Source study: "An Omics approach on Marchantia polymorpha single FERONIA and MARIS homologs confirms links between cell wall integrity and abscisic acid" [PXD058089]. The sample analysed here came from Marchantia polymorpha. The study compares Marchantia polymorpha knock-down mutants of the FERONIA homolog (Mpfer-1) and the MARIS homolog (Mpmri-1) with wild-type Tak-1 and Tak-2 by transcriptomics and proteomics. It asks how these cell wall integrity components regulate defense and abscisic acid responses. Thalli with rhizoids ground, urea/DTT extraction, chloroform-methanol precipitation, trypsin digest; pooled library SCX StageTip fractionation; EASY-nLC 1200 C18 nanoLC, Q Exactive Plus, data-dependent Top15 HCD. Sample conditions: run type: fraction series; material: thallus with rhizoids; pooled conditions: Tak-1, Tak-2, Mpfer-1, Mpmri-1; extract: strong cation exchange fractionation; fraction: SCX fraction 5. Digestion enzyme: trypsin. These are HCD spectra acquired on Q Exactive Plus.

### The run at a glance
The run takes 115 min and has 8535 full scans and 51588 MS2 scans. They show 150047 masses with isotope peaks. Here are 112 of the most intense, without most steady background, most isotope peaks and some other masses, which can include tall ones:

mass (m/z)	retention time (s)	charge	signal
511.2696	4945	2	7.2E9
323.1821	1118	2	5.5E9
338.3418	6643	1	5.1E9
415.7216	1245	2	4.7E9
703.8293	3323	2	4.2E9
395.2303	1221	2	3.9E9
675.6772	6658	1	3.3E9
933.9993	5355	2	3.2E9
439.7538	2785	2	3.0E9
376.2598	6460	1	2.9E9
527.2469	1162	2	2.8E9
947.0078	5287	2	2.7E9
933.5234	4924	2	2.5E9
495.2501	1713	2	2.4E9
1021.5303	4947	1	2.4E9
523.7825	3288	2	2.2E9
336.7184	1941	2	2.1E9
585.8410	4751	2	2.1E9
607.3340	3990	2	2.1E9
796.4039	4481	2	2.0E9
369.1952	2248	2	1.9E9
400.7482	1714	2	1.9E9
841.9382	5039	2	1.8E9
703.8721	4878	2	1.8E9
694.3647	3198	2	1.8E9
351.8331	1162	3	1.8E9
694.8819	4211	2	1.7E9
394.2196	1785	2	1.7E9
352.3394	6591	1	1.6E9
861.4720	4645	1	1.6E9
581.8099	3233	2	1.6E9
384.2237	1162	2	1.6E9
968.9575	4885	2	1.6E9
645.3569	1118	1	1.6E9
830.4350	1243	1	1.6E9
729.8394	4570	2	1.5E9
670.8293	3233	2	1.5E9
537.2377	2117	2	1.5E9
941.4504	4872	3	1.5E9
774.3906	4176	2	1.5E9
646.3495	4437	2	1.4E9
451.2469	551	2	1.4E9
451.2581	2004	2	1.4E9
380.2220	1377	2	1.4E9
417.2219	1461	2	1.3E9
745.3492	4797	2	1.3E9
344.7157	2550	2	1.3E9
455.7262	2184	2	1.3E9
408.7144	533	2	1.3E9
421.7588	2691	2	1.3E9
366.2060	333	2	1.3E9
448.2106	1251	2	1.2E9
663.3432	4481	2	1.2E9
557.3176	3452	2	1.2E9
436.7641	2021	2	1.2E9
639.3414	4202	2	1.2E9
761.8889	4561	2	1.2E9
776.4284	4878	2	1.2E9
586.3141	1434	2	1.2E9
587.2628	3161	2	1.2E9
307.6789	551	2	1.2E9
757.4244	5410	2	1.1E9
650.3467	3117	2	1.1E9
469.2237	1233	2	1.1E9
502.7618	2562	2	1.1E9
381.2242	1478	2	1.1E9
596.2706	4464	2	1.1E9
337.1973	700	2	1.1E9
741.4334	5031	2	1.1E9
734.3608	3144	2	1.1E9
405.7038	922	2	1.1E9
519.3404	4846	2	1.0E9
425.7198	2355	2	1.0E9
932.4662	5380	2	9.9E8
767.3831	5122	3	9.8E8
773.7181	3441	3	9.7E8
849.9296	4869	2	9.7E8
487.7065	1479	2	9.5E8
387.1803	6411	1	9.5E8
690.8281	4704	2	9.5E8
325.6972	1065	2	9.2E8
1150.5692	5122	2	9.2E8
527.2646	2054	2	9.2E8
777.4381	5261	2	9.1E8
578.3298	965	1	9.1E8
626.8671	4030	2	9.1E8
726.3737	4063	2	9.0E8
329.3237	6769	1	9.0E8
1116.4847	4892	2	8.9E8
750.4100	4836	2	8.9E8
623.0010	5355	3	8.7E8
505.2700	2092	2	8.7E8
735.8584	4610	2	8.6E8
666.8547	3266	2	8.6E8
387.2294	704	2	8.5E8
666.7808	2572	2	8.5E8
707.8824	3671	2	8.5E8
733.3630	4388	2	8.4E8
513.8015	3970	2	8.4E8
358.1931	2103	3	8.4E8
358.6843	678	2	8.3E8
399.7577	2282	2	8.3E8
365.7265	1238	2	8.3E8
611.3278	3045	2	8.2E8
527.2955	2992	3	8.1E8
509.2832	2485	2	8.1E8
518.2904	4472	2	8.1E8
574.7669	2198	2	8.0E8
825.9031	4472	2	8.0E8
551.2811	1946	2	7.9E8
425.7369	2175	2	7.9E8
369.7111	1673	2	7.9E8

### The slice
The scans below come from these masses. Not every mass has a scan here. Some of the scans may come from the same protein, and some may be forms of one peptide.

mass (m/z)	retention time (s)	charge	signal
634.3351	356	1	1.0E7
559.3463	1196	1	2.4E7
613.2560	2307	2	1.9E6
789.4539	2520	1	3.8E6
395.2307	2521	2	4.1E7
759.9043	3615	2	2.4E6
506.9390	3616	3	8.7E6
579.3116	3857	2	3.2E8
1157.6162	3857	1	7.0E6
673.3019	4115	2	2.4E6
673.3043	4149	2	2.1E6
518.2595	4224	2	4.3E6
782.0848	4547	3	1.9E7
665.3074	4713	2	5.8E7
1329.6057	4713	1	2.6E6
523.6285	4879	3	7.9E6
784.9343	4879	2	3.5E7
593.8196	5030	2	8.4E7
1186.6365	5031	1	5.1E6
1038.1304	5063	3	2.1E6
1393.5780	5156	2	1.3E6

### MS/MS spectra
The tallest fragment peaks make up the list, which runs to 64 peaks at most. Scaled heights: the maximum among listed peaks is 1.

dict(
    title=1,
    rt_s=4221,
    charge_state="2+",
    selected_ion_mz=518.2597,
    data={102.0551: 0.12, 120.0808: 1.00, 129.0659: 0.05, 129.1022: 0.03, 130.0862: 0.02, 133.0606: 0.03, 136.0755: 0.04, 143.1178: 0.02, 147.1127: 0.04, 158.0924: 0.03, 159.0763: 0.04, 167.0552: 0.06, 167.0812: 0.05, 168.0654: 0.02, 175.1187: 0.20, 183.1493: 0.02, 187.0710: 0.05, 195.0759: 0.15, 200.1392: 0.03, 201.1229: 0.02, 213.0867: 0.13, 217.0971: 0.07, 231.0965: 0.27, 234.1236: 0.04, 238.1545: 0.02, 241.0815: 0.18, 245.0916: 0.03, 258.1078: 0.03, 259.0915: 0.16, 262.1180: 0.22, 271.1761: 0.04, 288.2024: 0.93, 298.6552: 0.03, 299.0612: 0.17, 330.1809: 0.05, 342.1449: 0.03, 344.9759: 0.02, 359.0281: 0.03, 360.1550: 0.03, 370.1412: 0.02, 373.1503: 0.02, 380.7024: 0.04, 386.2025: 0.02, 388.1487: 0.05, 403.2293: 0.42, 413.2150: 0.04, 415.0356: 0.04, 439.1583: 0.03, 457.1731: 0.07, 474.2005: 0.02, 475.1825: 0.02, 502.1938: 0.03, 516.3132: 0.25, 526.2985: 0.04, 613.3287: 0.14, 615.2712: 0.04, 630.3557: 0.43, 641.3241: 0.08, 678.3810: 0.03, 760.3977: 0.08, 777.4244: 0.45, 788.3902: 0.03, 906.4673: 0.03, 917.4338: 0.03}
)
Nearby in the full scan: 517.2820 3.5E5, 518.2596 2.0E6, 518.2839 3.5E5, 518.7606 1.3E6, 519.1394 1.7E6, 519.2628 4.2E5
Peak annotations: 175.1187 (y1 +R); 288.2024 (y2 +L); 403.2293 (y3 +D); 516.3132 (y4 +I); 630.3557 (y5 +N); 777.4244 (y6 +F); 906.4673 (y7 +E); 259.0915 (b2 +EE); 158.0924 (y1-17); 271.1761 (y2-17); 386.2025 (y3-17); 613.3287 (y5-17); 760.3977 (y6-17); 380.7024 (y6-17^2); 241.0815 (b2-18); 388.1487 (b3-18); 502.1938 (b4-18); 615.2712 (b5-18); 102.0551 (a1); 231.0965 (a2); 234.1236 (int. FN-28); 262.1180 (int. FN); 120.0808 (imm. F)
Match: EEFNIDLR (0.99)

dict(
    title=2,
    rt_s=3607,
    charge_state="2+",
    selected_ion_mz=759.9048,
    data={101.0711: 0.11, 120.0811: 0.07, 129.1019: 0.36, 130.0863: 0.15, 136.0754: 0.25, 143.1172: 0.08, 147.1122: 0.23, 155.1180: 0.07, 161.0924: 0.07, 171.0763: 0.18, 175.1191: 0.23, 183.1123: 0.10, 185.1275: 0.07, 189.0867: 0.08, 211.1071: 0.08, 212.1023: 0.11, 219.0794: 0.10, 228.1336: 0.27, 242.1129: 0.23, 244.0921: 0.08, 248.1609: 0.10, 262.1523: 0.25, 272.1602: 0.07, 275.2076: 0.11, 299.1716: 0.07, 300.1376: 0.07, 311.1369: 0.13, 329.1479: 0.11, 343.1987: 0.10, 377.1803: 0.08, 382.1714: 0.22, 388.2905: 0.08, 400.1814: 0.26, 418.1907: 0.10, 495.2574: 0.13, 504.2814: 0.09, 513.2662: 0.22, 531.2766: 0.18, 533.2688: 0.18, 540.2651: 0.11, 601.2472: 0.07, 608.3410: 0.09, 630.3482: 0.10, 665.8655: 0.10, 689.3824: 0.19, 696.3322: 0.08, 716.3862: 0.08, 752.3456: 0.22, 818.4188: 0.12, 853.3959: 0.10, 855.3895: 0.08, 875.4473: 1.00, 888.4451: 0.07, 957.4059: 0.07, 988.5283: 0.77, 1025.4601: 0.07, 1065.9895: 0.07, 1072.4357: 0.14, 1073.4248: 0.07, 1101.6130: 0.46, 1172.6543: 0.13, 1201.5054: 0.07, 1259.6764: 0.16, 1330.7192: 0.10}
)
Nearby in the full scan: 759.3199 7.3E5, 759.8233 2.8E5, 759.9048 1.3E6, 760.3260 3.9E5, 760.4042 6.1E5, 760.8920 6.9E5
Peak annotations: 147.1122 (y1 +K); 275.2076 (y2 +K); 388.2905 (y3 +L); 689.3824 (y6 +GED); 818.4188 (y7 +E); 875.4473 (y8 +G); 988.5283 (y9 +L); 1101.6130 (y10 +L); 1172.6543 (y11 +A); 1259.6764 (y12 +S); 630.3482 (y12^2); 1330.7192 (y13 +A); 665.8655 (y13^2); 716.3862 (y14^2 +T); 189.0867 (b2 +ST); 418.1907 (b5 +ASA); 531.2766 (b6 +L); 129.1019 (y1-18); 130.0863 (y1-17); 171.0763 (b2-18); 242.1129 (b3-18); 329.1479 (b4-18); 400.1814 (b5-18); 513.2662 (b6-18); 161.0924 (a2); 185.1275 (int. AL); 244.0921 (int. GEG); 272.1602 (int. SAL); 343.1987 (int. ASAL)
Match: STASALLGEGEDLKK (0.99)

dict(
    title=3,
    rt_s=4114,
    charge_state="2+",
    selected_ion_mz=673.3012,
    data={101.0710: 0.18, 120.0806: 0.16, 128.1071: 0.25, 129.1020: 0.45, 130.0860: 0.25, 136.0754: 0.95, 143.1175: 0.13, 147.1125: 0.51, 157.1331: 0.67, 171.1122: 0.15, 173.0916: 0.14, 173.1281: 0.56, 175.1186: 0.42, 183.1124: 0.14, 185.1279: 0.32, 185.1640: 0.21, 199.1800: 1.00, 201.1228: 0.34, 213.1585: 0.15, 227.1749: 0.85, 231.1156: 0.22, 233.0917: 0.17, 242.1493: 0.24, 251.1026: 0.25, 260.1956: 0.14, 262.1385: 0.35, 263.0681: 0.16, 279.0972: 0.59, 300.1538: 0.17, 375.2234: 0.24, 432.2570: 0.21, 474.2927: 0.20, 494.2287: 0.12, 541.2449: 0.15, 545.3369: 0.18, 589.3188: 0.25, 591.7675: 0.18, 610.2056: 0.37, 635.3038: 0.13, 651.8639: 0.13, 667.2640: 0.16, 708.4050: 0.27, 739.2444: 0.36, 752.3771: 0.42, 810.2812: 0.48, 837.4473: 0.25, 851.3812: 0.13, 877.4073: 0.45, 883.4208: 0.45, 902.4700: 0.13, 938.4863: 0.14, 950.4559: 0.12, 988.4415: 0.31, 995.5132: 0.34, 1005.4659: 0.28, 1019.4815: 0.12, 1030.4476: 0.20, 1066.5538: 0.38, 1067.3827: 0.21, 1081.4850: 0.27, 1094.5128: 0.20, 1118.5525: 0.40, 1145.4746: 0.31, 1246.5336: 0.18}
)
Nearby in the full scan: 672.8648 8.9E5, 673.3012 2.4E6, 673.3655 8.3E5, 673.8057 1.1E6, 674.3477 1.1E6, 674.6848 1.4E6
Peak annotations: 147.1125 (y1 +K); 262.1385 (y2 +D); 375.2234 (y3 +L); 474.2927 (y4 +V); 589.3188 (y5 +D); 752.3771 (y6 +Y); 883.4208 (y7 +M); 1030.4476 (y8 +M[Oxidation]); 1145.4746 (y9 +D); 1246.5336 (y10 +T); 201.1228 (b2 +VT); 129.1020 (y1-18); 130.0860 (y1-17); 1081.4850 (y9-64); 183.1124 (b2-18); 173.1281 (a2); 136.0754 (imm. Y)
Match: VTDM[Oxidation]MYDVLDK (0.90)

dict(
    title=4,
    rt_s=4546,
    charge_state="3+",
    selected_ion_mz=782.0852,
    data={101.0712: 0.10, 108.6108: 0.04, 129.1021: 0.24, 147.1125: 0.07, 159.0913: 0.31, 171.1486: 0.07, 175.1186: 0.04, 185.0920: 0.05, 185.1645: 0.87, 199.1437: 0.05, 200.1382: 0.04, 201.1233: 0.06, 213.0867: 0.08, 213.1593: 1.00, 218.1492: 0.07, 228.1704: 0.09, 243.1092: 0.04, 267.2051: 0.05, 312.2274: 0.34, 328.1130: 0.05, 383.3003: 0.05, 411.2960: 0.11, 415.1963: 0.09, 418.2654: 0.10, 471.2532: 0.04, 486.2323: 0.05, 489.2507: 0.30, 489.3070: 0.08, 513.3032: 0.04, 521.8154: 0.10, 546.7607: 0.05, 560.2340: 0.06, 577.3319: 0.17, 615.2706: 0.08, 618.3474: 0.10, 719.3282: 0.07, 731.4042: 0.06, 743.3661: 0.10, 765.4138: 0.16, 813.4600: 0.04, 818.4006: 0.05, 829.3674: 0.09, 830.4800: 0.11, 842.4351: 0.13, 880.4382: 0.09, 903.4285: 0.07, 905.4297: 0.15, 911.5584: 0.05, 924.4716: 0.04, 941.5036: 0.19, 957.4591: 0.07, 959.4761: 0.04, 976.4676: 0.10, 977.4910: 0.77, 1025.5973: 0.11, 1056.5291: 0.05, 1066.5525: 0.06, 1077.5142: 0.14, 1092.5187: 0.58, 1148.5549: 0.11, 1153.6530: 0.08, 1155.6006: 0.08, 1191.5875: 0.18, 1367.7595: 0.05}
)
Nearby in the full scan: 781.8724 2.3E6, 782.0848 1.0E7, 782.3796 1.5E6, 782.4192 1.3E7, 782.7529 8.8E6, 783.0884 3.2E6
Peak annotations: 147.1125 (y1 +K); 218.1492 (y2 +A); 418.2654 (y4 +SL); 489.3070 (y5 +A); 618.3474 (y6 +E); 765.4138 (y7 +F); 880.4382 (y8 +D); 977.4910 (y9 +P); 489.2507 (y9^2); 1092.5187 (y10 +D); 546.7607 (y10^2); 1191.5875 (y11 +V); 903.4285 (y17^2); 1066.5525 (y20^2 +VVK); 213.1593 (b2 +VL); 312.2274 (b3 +V); 411.2960 (b4 +V); 911.5584 (b9); 1025.5973 (b10 +N); 513.3032 (b10^2); 1153.6530 (b11 +Q); 577.3319 (b11^2); 1367.7595 (b13 +VD); 129.1021 (y1-18); 200.1382 (y2-18); 201.1233 (y2-17); 959.4761 (y9-18); 185.1645 (a2); 383.3003 (a4); 171.1486 (int. VV-28); 185.0920 (int. DP-28); 199.1437 (int. VV); 213.0867 (int. DP); 228.1704 (int. VK); 243.1092 (int. NQ); 328.1130 (int. DPD); 560.2340 (int. PDFEA); 615.2706 (int. PTSSNQ); 101.0712 (imm. Q)
Match: VLVVKPTSSNQVDPDFEASLAK (0.99)
Another precursor seems to contribute: DLWATASVNEDSVR (2+, m/z 781.88): 175.1186 (y1); 415.1963 (b3); 486.2323 (b4); 719.3282 (y6); 818.4006 (y7); 905.4297 (y8); 976.4676 (y9); 1077.5142 (y10); 1148.5549 (y11)

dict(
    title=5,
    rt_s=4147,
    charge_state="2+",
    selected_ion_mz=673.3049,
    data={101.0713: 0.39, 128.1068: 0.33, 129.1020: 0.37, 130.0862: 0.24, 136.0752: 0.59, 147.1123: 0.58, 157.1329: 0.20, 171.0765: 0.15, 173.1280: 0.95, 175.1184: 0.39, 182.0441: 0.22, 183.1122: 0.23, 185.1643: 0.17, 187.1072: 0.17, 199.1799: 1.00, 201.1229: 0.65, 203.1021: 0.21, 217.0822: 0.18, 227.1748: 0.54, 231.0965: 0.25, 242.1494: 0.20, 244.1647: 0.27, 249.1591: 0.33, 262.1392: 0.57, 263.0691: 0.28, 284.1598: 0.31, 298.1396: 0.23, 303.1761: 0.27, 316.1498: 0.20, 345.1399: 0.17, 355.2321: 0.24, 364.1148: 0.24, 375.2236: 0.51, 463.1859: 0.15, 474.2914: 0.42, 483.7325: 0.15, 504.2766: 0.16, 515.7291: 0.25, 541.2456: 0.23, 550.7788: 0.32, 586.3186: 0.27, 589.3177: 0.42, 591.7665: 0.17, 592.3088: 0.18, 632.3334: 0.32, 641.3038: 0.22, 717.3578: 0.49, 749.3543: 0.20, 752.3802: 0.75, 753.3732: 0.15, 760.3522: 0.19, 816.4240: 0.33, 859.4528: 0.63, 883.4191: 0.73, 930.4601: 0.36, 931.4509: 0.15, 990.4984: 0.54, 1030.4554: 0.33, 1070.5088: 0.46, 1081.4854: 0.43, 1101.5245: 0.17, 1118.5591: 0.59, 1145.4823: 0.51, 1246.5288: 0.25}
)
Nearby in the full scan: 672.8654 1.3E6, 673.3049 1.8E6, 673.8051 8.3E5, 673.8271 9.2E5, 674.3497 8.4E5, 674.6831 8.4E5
The same precursor as scan 3. Recurring here: that scan's y3, y4, y5, y6, y7, y8, y9 and y10.
Peak annotations: 147.1123 (y1 +K); 262.1392 (y2 +D); 375.2236 (y3 +L); 474.2914 (y4 +V); 589.3177 (y5 +D); 752.3802 (y6 +Y); 883.4191 (y7 +M); 1030.4554 (y8 +M[Oxidation]); 515.7291 (y8^2); 1145.4823 (y9 +D); 1246.5288 (y10 +T); 201.1229 (b2 +VT); 316.1498 (b3 +D); 463.1859 (b4 +M[Oxidation]); 129.1020 (y1-18); 130.0862 (y1-17); 483.7325 (y8-64^2); 1081.4854 (y9-64); 183.1122 (b2-18); 298.1396 (b3-18); 173.1280 (a2); 641.3038 (prec-64^2); 364.1148 (int. TDM[Oxidation]); 136.0752 (imm. Y)
Match: VTDM[Oxidation]MYDVLDK (0.98)
Another precursor seems to contribute: IIQMNIQETVR (2+, m/z 672.87): 175.1184 (y1); 227.1748 (b2); 355.2321 (b3); 504.2766 (y4); 632.3334 (y5); 990.4984 (y8); 1118.5591 (y9)

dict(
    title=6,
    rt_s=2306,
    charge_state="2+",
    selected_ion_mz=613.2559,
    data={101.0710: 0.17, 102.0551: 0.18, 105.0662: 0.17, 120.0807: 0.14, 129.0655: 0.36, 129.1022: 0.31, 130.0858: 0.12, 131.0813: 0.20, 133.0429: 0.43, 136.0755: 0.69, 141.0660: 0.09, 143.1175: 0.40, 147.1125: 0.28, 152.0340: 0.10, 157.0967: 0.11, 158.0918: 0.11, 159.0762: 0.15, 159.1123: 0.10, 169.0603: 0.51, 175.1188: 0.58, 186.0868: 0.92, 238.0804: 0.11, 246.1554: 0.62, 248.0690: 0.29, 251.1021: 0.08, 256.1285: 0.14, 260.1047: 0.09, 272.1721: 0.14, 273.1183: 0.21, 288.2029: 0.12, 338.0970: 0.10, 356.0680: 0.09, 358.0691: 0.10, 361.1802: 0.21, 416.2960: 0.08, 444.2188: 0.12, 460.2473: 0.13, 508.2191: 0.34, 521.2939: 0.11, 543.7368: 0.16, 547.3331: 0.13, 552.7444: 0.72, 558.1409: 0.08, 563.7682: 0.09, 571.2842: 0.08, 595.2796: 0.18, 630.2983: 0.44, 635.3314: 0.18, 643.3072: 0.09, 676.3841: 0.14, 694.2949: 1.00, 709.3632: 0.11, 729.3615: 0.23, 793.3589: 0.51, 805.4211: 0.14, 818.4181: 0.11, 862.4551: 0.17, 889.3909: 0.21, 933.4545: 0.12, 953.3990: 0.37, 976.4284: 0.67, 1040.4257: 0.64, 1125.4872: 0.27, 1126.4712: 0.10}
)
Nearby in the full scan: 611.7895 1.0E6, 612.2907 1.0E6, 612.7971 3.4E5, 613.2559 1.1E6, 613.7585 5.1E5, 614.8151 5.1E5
Peak annotations: 175.1188 (y1 +R); 246.1554 (y2 +A); 361.1802 (y3 +D); 508.2191 (y4 +M[Oxidation]); 694.2949 (y5 +W); 793.3589 (y6 +V); 953.3990 (y7 +C[Carbamidomethyl]); 1040.4257 (y8 +S); 186.0868 (b2 +GQ); 273.1183 (b3 +S); 444.2188 (y4-64); 630.2983 (y5-64); 729.3615 (y6-64); 889.3909 (y7-64); 976.4284 (y8-64); 169.0603 (b2-17); 158.0918 (a2); 101.0710 (imm. Q); 133.0429 (imm. C(cam))
Match: GQSC[Carbamidomethyl]VWM[Oxidation]DAR (0.99)

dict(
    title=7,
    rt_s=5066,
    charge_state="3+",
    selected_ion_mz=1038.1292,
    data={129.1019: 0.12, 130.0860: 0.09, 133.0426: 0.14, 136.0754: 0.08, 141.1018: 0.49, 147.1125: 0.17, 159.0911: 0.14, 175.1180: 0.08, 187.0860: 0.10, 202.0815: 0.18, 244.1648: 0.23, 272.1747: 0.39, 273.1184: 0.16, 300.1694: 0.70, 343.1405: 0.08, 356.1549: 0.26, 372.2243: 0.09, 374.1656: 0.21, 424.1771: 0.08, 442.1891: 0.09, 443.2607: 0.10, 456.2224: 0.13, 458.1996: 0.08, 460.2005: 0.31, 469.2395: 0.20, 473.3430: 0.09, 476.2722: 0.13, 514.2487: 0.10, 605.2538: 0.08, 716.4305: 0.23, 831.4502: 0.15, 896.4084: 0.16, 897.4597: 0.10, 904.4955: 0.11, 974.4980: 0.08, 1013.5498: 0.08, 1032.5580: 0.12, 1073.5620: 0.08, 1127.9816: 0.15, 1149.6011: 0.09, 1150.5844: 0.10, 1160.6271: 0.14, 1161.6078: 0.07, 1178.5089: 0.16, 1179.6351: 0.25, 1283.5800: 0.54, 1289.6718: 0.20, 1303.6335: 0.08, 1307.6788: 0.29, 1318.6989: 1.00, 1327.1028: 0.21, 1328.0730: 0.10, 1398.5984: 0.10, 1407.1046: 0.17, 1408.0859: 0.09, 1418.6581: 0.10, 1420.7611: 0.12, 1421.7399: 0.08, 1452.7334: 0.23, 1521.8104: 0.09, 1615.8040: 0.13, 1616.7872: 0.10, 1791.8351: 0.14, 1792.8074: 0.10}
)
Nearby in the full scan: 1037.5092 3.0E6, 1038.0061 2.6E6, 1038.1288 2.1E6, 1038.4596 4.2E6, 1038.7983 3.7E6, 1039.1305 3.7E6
Peak annotations: 147.1125 (y1 +K); 473.3430 (y4 +KVV); 716.4305 (y7 +GAD); 831.4502 (y8 +D); 1303.6335 (y12); 1418.6581 (y13 +D); 1791.8351 (y16 +PFE); 896.4084 (y16^2); 1127.9816 (y20^2); 1178.5089 (y21^2 +T); 1283.5800 (y23^2 +PL); 1327.1028 (y24^2 +S); 1407.1046 (y25^2 +C[Carbamidomethyl]); 300.1694 (b2 +IW); 460.2005 (b3 +C[Carbamidomethyl]); 129.1019 (y1-18); 130.0860 (y1-17); 1398.5984 (y25-17^2); 442.1891 (b3-18); 272.1747 (a2); 514.2487 (int. PLTSD); 133.0426 (imm. C(cam)); 159.0911 (imm. W)
Match: IWC[Carbamidomethyl]SPLTSDTC[Carbamidomethyl]PFEDDDEIDGADKVVK (0.90)
Another precursor seems to contribute: ATESAYYEFDQLTLAQPK (2+, m/z 1038.00): 244.1648 (y2); 372.2243 (y3); 443.2607 (y4); 1160.6271 (y10); 1289.6718 (y11); 1452.7334 (y12); 1615.8040 (y13)

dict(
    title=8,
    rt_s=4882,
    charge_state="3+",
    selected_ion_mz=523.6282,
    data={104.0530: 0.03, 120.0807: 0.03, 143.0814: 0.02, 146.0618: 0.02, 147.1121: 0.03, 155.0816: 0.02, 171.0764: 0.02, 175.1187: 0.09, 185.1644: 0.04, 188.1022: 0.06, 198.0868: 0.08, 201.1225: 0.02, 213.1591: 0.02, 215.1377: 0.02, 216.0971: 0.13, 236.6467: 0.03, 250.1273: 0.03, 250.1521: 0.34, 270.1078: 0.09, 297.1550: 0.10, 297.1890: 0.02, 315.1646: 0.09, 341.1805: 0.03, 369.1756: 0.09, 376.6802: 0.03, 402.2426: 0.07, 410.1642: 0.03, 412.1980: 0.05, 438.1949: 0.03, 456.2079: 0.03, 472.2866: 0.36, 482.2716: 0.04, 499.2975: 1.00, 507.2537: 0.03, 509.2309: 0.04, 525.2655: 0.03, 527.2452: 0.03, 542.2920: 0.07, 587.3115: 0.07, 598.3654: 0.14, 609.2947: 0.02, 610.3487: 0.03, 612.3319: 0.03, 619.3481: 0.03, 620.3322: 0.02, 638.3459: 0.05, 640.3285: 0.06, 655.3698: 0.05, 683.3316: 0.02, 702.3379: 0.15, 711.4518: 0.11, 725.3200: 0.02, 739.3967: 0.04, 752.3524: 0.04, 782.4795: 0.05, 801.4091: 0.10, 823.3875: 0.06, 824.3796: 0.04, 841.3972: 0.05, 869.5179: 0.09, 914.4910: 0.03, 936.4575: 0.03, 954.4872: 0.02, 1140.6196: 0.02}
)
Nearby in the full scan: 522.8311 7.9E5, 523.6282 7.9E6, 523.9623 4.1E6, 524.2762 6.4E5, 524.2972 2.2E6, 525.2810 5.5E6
Peak annotations: 175.1187 (y1 +R); 472.2866 (y4 +PSL); 236.6467 (y4^2); 587.3115 (y5 +D); 702.3379 (y6 +D); 801.4091 (y7 +V); 914.4910 (y8 +I); 201.1225 (b2 +IS); 315.1646 (b3 +N); 542.2920 (b6 +VAG); 655.3698 (b7 +I); 619.3481 (y12-17^2); 297.1550 (b3-18); 525.2655 (b6-17); 638.3459 (b7-17)
Match: ISNVAGIIVDDPSLR (0.99)

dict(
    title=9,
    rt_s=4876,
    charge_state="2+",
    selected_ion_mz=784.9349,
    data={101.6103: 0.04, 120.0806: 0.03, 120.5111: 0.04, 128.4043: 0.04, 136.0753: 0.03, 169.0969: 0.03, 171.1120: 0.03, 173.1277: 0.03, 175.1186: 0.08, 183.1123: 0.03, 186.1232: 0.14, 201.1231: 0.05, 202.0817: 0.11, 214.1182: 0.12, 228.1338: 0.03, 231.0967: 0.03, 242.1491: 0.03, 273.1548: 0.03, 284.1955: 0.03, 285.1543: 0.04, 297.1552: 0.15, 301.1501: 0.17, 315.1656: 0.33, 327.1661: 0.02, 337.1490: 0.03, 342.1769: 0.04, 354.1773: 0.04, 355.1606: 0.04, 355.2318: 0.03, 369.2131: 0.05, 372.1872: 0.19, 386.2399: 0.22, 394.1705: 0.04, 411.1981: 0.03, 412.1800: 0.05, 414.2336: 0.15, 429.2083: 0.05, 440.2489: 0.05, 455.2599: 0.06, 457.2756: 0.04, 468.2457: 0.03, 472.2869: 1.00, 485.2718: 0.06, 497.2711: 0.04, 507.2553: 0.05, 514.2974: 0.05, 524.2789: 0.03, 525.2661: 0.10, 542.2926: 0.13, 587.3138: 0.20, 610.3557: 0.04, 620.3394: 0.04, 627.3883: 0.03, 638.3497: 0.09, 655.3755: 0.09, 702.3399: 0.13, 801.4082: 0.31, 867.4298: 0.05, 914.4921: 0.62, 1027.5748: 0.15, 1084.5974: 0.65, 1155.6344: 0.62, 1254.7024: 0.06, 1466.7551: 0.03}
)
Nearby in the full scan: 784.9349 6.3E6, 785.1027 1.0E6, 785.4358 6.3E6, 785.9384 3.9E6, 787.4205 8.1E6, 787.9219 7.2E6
The same neutral mass as scan 8, at another charge and at about the same time. The peaks in common include that scan's b6, b7, y1, y4, y5, y6, y7 and y8.
Peak annotations: 175.1186 (y1 +R); 472.2869 (y4 +PSL); 587.3138 (y5 +D); 702.3399 (y6 +D); 801.4082 (y7 +V); 914.4921 (y8 +I); 1027.5748 (y9 +I); 1084.5974 (y10 +G); 1155.6344 (y11 +A); 1254.7024 (y12 +V); 201.1231 (b2 +IS); 315.1656 (b3 +N); 414.2336 (b4 +V); 485.2718 (b5 +A); 542.2926 (b6 +G); 655.3755 (b7 +I); 455.2599 (y4-17); 183.1123 (b2-18); 297.1552 (b3-18); 468.2457 (b5-17); 524.2789 (b6-18); 525.2661 (b6-17); 638.3497 (b7-17); 173.1277 (a2); 386.2399 (a4); 457.2756 (a5); 514.2974 (a6); 171.1120 (int. VA); 186.1232 (int. NV-28); 202.0817 (int. SN); 214.1182 (int. NV); 228.1338 (int. VAG); 242.1491 (int. AGI); 284.1955 (int. GII); 285.1543 (int. NVA); 301.1501 (int. SNV); 342.1769 (int. NVAG); 355.2318 (int. AGII); 372.1872 (int. SNVA)
Match: ISNVAGIIVDDPSLR (0.99)

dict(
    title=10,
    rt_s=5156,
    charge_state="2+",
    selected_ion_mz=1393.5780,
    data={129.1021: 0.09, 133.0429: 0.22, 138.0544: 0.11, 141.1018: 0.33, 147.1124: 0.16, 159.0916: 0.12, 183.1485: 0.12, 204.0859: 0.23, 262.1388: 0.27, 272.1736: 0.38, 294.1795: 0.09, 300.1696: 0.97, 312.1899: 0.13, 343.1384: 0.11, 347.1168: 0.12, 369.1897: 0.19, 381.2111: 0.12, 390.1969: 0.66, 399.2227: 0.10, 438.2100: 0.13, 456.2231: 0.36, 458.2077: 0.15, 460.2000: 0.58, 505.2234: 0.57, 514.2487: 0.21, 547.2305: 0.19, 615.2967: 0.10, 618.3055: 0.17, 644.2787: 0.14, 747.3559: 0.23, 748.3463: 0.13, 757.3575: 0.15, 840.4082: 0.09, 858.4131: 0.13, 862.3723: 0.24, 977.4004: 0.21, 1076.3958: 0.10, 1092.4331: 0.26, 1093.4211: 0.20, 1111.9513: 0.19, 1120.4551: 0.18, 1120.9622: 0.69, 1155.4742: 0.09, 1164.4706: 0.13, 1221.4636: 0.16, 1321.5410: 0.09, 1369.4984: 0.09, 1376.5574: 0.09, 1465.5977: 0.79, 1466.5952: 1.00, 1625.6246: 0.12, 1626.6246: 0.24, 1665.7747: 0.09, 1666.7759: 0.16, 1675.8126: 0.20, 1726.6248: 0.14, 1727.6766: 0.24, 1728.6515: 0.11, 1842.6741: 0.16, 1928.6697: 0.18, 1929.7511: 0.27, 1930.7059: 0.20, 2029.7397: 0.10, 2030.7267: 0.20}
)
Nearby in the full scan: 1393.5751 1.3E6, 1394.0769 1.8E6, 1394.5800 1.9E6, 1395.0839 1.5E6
Against scan 7, this peptide measures about 326.22 Da lighter. Shared peaks include that scan's b2, b3 and y1. Moved by the same mass: scan 7's y7 to 390.1969 (y4 here), y8 to 505.2234 (y5 here), y12 to 977.4004 (y9 here), y13 to 1092.4331 (y10 here), y16 to 1465.5977 (y13 here).
Peak annotations: 147.1124 (y1 +K); 262.1388 (y2 +D); 390.1969 (y4 +GA); 505.2234 (y5 +D); 618.3055 (y6 +I); 747.3559 (y7 +E); 862.3723 (y8 +D); 977.4004 (y9 +D); 1092.4331 (y10 +D); 1221.4636 (y11 +E); 1465.5977 (y13 +PF); 1625.6246 (y14 +C[Carbamidomethyl]); 1120.4551 (y20^2); 300.1696 (b2 +IW); 460.2000 (b3 +C[Carbamidomethyl]); 547.2305 (b4 +S); 644.2787 (b5 +P); 757.3575 (b6 +L); 858.4131 (b7 +T); 1321.5410 (b11); 129.1021 (y1-18); 1111.9513 (y20-17^2); 1155.4742 (y21-17^2); 840.4082 (b7-18); 272.1736 (a2); 294.1795 (int. PLT-18); 312.1899 (int. PLT); 347.1168 (int. WC[Carbamidomethyl]); 399.2227 (int. SPLT); 458.2077 (int. C[Carbamidomethyl]SPL); 514.2487 (int. PLTSD); 615.2967 (int. PLTSDT); 133.0429 (imm. C(cam)); 159.0916 (imm. W); 1466.5952 (y13 iso1)
Match: IWC[Carbamidomethyl]SPLTSDTC[Carbamidomethyl]PFEDDDEIDGADK (0.99)

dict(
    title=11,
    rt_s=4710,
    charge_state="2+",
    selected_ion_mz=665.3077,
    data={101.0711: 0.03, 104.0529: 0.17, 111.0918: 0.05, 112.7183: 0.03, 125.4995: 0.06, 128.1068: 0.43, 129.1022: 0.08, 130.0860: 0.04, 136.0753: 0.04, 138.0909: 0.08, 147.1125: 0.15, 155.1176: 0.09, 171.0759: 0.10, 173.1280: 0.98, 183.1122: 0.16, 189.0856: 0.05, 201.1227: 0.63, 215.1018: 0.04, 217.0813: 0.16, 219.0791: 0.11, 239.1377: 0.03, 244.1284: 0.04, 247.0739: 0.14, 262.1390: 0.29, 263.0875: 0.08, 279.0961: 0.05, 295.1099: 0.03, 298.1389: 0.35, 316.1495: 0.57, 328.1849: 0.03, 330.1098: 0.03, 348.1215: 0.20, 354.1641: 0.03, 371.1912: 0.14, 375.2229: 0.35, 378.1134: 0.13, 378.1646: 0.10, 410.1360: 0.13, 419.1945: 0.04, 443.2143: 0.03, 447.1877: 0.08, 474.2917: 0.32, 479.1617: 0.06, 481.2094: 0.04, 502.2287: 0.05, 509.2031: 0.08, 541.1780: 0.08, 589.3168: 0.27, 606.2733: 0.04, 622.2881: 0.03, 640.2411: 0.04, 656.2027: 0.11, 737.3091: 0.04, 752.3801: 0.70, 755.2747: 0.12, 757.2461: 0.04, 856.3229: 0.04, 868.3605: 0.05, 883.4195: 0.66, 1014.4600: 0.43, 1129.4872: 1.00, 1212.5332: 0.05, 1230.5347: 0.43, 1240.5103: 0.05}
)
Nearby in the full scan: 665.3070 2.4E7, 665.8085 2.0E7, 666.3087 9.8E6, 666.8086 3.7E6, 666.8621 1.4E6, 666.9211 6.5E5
Compared with scan 3, this peptide measures about 15.99 Da lighter. Recurring here: that scan's b2, y1, y2, y3, y4, y5, y6 and y7. Moved by the same mass: scan 3's y8 to 1014.4600, y9 to 1129.4872, y10 to 1230.5347.
Peak annotations: 147.1125 (y1 +K); 262.1390 (y2 +D); 375.2229 (y3 +L); 474.2917 (y4 +V); 589.3168 (y5 +D); 752.3801 (y6 +Y); 883.4195 (y7 +M); 1014.4600 (y8 +M); 1129.4872 (y9 +D); 1230.5347 (y10 +T); 201.1227 (b2 +VT); 316.1495 (b3 +D); 447.1877 (b4 +M); 856.3229 (b7 +MYD); 129.1022 (y1-18); 130.0860 (y1-17); 244.1284 (y2-18); 1212.5332 (y10-18); 183.1122 (b2-18); 298.1389 (b3-18); 173.1280 (a2); 419.1945 (a4); 189.0856 (int. TD-28); 215.1018 (int. DV); 217.0813 (int. TD); 219.0791 (int. DM-28); 247.0739 (int. DM); 263.0875 (int. MM); 279.0961 (int. YD); 295.1099 (int. MY); 328.1849 (int. DVL); 330.1098 (int. TDM-18); 348.1215 (int. TDM); 378.1134 (int. DMM); 378.1646 (int. YDV); 410.1360 (int. MYD); 443.2143 (int. DVLD); 479.1617 (int. TDMM); 509.2031 (int. MYDV); 541.1780 (int. DMMY); 104.0529 (imm. M); 136.0753 (imm. Y)
Match: VTDMMYDVLDK (0.99)

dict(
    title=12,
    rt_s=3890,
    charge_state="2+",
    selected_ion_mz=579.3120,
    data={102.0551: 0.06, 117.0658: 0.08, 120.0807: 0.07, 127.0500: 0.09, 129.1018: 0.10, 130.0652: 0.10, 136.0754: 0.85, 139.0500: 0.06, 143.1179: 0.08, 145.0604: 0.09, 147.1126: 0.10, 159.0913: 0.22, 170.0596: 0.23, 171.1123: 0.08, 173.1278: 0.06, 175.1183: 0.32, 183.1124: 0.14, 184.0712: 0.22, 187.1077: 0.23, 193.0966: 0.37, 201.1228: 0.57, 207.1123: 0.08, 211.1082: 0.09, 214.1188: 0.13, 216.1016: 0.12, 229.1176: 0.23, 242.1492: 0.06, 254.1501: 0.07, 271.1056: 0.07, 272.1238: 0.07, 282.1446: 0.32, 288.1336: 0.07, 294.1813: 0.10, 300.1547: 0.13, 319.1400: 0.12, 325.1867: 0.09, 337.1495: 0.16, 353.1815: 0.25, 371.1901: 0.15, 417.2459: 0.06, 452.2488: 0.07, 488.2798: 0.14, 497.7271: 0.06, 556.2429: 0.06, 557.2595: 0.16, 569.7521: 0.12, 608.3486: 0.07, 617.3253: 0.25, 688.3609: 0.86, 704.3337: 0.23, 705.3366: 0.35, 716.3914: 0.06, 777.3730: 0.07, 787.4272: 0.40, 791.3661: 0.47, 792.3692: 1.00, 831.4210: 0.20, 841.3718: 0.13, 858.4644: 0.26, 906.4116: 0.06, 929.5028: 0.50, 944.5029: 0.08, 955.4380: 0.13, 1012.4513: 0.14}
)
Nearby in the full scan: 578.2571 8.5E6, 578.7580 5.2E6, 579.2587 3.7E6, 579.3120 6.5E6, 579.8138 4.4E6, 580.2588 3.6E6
Peak annotations: 175.1183 (y1 +R); 417.2459 (y3 +LE); 488.2798 (y4 +A); 617.3253 (y5 +E); 688.3609 (y6 +A); 787.4272 (y7 +V); 858.4644 (y8 +A); 929.5028 (y9 +A); 229.1176 (b2 +EV); 300.1547 (b3 +A); 371.1901 (b4 +A); 211.1082 (b2-18); 282.1446 (b3-18); 353.1815 (b4-18); 452.2488 (b5-18); 102.0551 (a1); 201.1228 (a2); 242.1492 (int. VAA); 272.1238 (int. AEA)
Match: EVAAVAEALER (0.99)
Another precursor seems to contribute: GGVIDEEALVR (2+, m/z 579.31): 214.1188 (b3); 716.3914 (y6); 831.4210 (y7); 944.5029 (y8)

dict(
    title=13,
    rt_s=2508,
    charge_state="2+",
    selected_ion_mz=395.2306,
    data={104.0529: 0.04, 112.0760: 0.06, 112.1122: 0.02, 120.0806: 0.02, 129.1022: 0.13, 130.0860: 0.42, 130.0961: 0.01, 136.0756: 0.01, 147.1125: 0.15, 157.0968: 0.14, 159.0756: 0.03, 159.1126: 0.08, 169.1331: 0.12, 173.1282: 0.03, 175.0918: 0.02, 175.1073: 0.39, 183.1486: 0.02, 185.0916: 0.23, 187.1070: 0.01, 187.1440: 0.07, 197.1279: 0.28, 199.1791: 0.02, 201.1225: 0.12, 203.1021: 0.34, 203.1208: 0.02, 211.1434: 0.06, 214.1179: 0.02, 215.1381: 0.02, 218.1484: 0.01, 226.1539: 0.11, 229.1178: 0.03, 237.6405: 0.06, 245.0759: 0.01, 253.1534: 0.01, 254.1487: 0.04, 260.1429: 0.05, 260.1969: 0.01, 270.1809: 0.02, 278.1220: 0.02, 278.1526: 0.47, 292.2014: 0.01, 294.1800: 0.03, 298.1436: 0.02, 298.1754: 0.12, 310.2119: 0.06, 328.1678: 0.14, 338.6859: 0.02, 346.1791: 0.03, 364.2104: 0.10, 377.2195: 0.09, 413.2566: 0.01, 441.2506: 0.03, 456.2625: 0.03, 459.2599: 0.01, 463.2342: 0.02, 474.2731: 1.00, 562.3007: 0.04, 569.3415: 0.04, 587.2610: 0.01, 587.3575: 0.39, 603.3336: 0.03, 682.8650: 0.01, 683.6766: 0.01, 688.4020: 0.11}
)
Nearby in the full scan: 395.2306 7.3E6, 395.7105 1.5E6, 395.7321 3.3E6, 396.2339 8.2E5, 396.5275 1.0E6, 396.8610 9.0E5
Peak annotations: 147.1125 (y1 +K); 278.1526 (y2 +M); 377.2195 (y3 +V); 474.2731 (y4 +P); 237.6405 (y4^2); 587.3575 (y5 +I); 294.1800 (y5^2); 688.4020 (y6 +T); 203.1021 (b2 +TT); 129.1022 (y1-18); 130.0860 (y1-17); 260.1429 (y2-18); 456.2625 (y4-18); 185.0916 (b2-18); 298.1754 (b3-18); 175.1073 (a2); 169.1331 (int. PV-28); 183.1486 (int. IP-28); 187.1440 (int. TI-28); 197.1279 (int. PV); 211.1434 (int. IP); 215.1381 (int. TI); 310.2119 (int. IPV); 328.1678 (int. PVM); 441.2506 (int. IPVM); 104.0529 (imm. M)
Match: TTIPVMK (0.99)

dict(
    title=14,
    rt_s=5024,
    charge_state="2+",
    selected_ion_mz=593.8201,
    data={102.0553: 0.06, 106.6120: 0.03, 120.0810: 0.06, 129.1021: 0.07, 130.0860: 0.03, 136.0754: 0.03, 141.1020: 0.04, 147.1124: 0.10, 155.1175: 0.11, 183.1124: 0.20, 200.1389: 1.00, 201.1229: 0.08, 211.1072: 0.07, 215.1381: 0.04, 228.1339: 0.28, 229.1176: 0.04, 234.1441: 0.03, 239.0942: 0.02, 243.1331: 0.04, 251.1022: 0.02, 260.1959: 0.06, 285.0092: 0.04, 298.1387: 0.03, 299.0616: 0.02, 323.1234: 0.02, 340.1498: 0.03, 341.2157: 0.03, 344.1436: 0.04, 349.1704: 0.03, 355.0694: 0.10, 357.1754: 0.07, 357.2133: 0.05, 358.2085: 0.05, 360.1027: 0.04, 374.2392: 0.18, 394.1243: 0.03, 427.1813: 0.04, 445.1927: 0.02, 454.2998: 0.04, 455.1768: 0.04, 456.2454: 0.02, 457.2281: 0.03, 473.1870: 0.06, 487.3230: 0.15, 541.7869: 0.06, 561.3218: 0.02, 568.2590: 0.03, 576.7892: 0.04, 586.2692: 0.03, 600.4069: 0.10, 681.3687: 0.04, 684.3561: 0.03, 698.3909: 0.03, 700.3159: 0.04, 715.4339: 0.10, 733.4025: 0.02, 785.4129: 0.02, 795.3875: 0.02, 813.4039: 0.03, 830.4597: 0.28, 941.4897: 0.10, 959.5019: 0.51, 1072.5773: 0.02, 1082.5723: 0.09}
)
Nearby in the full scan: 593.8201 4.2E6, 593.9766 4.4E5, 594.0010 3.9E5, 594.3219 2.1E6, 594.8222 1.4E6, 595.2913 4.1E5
Peak annotations: 147.1124 (y1 +K); 260.1959 (y2 +L); 374.2392 (y3 +N); 487.3230 (y4 +L); 600.4069 (y5 +I); 715.4339 (y6 +D); 830.4597 (y7 +D); 959.5019 (y8 +E); 1072.5773 (y9 +L); 228.1339 (b2 +NL); 357.1754 (b3 +E); 700.3159 (b6 +DDI); 813.4039 (b7 +L); 129.1021 (y1-18); 130.0860 (y1-17); 357.2133 (y3-17); 941.4897 (y8-18); 211.1072 (b2-17); 340.1498 (b3-17); 455.1768 (b4-17); 795.3875 (b7-18); 200.1389 (a2); 201.1229 (int. DI-28); 215.1381 (int. LE-28); 229.1176 (int. DI); 243.1331 (int. LE); 341.2157 (int. ILN); 344.1436 (int. DDI); 360.1027 (int. EDD); 454.2998 (int. ILNL); 456.2454 (int. DILN); 457.2281 (int. DDIL); 473.1870 (int. LEDD); 102.0553 (imm. E)
Match: NLEDDILNLK (0.99)

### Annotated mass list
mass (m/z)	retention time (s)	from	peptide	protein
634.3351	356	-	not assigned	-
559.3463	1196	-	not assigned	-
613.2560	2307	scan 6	GQSC[Carbamidomethyl]VWM[Oxidation]DAR	ACT domain-containing protein (A0A176VPN1)
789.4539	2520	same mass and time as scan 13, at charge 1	TTIPVMK	ACT domain-containing protein (A0A176VPN1)
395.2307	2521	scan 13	TTIPVMK	ACT domain-containing protein (A0A176VPN1)
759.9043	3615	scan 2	STASALLGEGEDLKK	ACT domain-containing protein (A0A176VPN1)
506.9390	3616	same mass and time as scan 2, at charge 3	STASALLGEGEDLKK	ACT domain-containing protein (A0A176VPN1)
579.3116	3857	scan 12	EVAAVAEALER	ACT domain-containing protein (A0A176VPN1)
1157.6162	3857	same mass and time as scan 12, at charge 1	EVAAVAEALER	ACT domain-containing protein (A0A176VPN1)
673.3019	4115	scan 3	VTDM[Oxidation]MYDVLDK	ACT domain-containing protein (A0A176VPN1)
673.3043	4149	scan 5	VTDM[Oxidation]MYDVLDK	ACT domain-containing protein (A0A176VPN1)
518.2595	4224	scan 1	EEFNIDLR	ACT domain-containing protein (A0A176VPN1)
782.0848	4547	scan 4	VLVVKPTSSNQVDPDFEASLAK	ACT domain-containing protein (A0A176VPN1)
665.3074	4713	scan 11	VTDMMYDVLDK	ACT domain-containing protein (A0A176VPN1)
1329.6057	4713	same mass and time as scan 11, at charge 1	VTDMMYDVLDK	ACT domain-containing protein (A0A176VPN1)
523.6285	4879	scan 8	ISNVAGIIVDDPSLR	ACT domain-containing protein (A0A176VPN1)
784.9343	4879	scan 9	ISNVAGIIVDDPSLR	ACT domain-containing protein (A0A176VPN1)
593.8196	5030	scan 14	NLEDDILNLK	ACT domain-containing protein (A0A176VPN1)
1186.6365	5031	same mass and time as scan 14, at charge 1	NLEDDILNLK	ACT domain-containing protein (A0A176VPN1)
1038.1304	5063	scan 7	IWC[Carbamidomethyl]SPLTSDTC[Carbamidomethyl]PFEDDDEIDGADKVVK	ACT domain-containing protein (A0A176VPN1)
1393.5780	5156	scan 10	IWC[Carbamidomethyl]SPLTSDTC[Carbamidomethyl]PFEDDDEIDGADK	ACT domain-containing protein (A0A176VPN1)

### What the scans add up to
- Scans 1, 2, 3, 4, 5, 6, 7, 8, 9, 10, 11, 12, 13 and 14: 11 peptides of ACT domain-containing protein (AXG93_3491s1010, A0A176VPN1). These scans cover residues 115-129, 140-150, 171-185, 189-198, 238-247, 249-270, 367-373, 393-419, 478-488 and 605-612 of its 937 residues.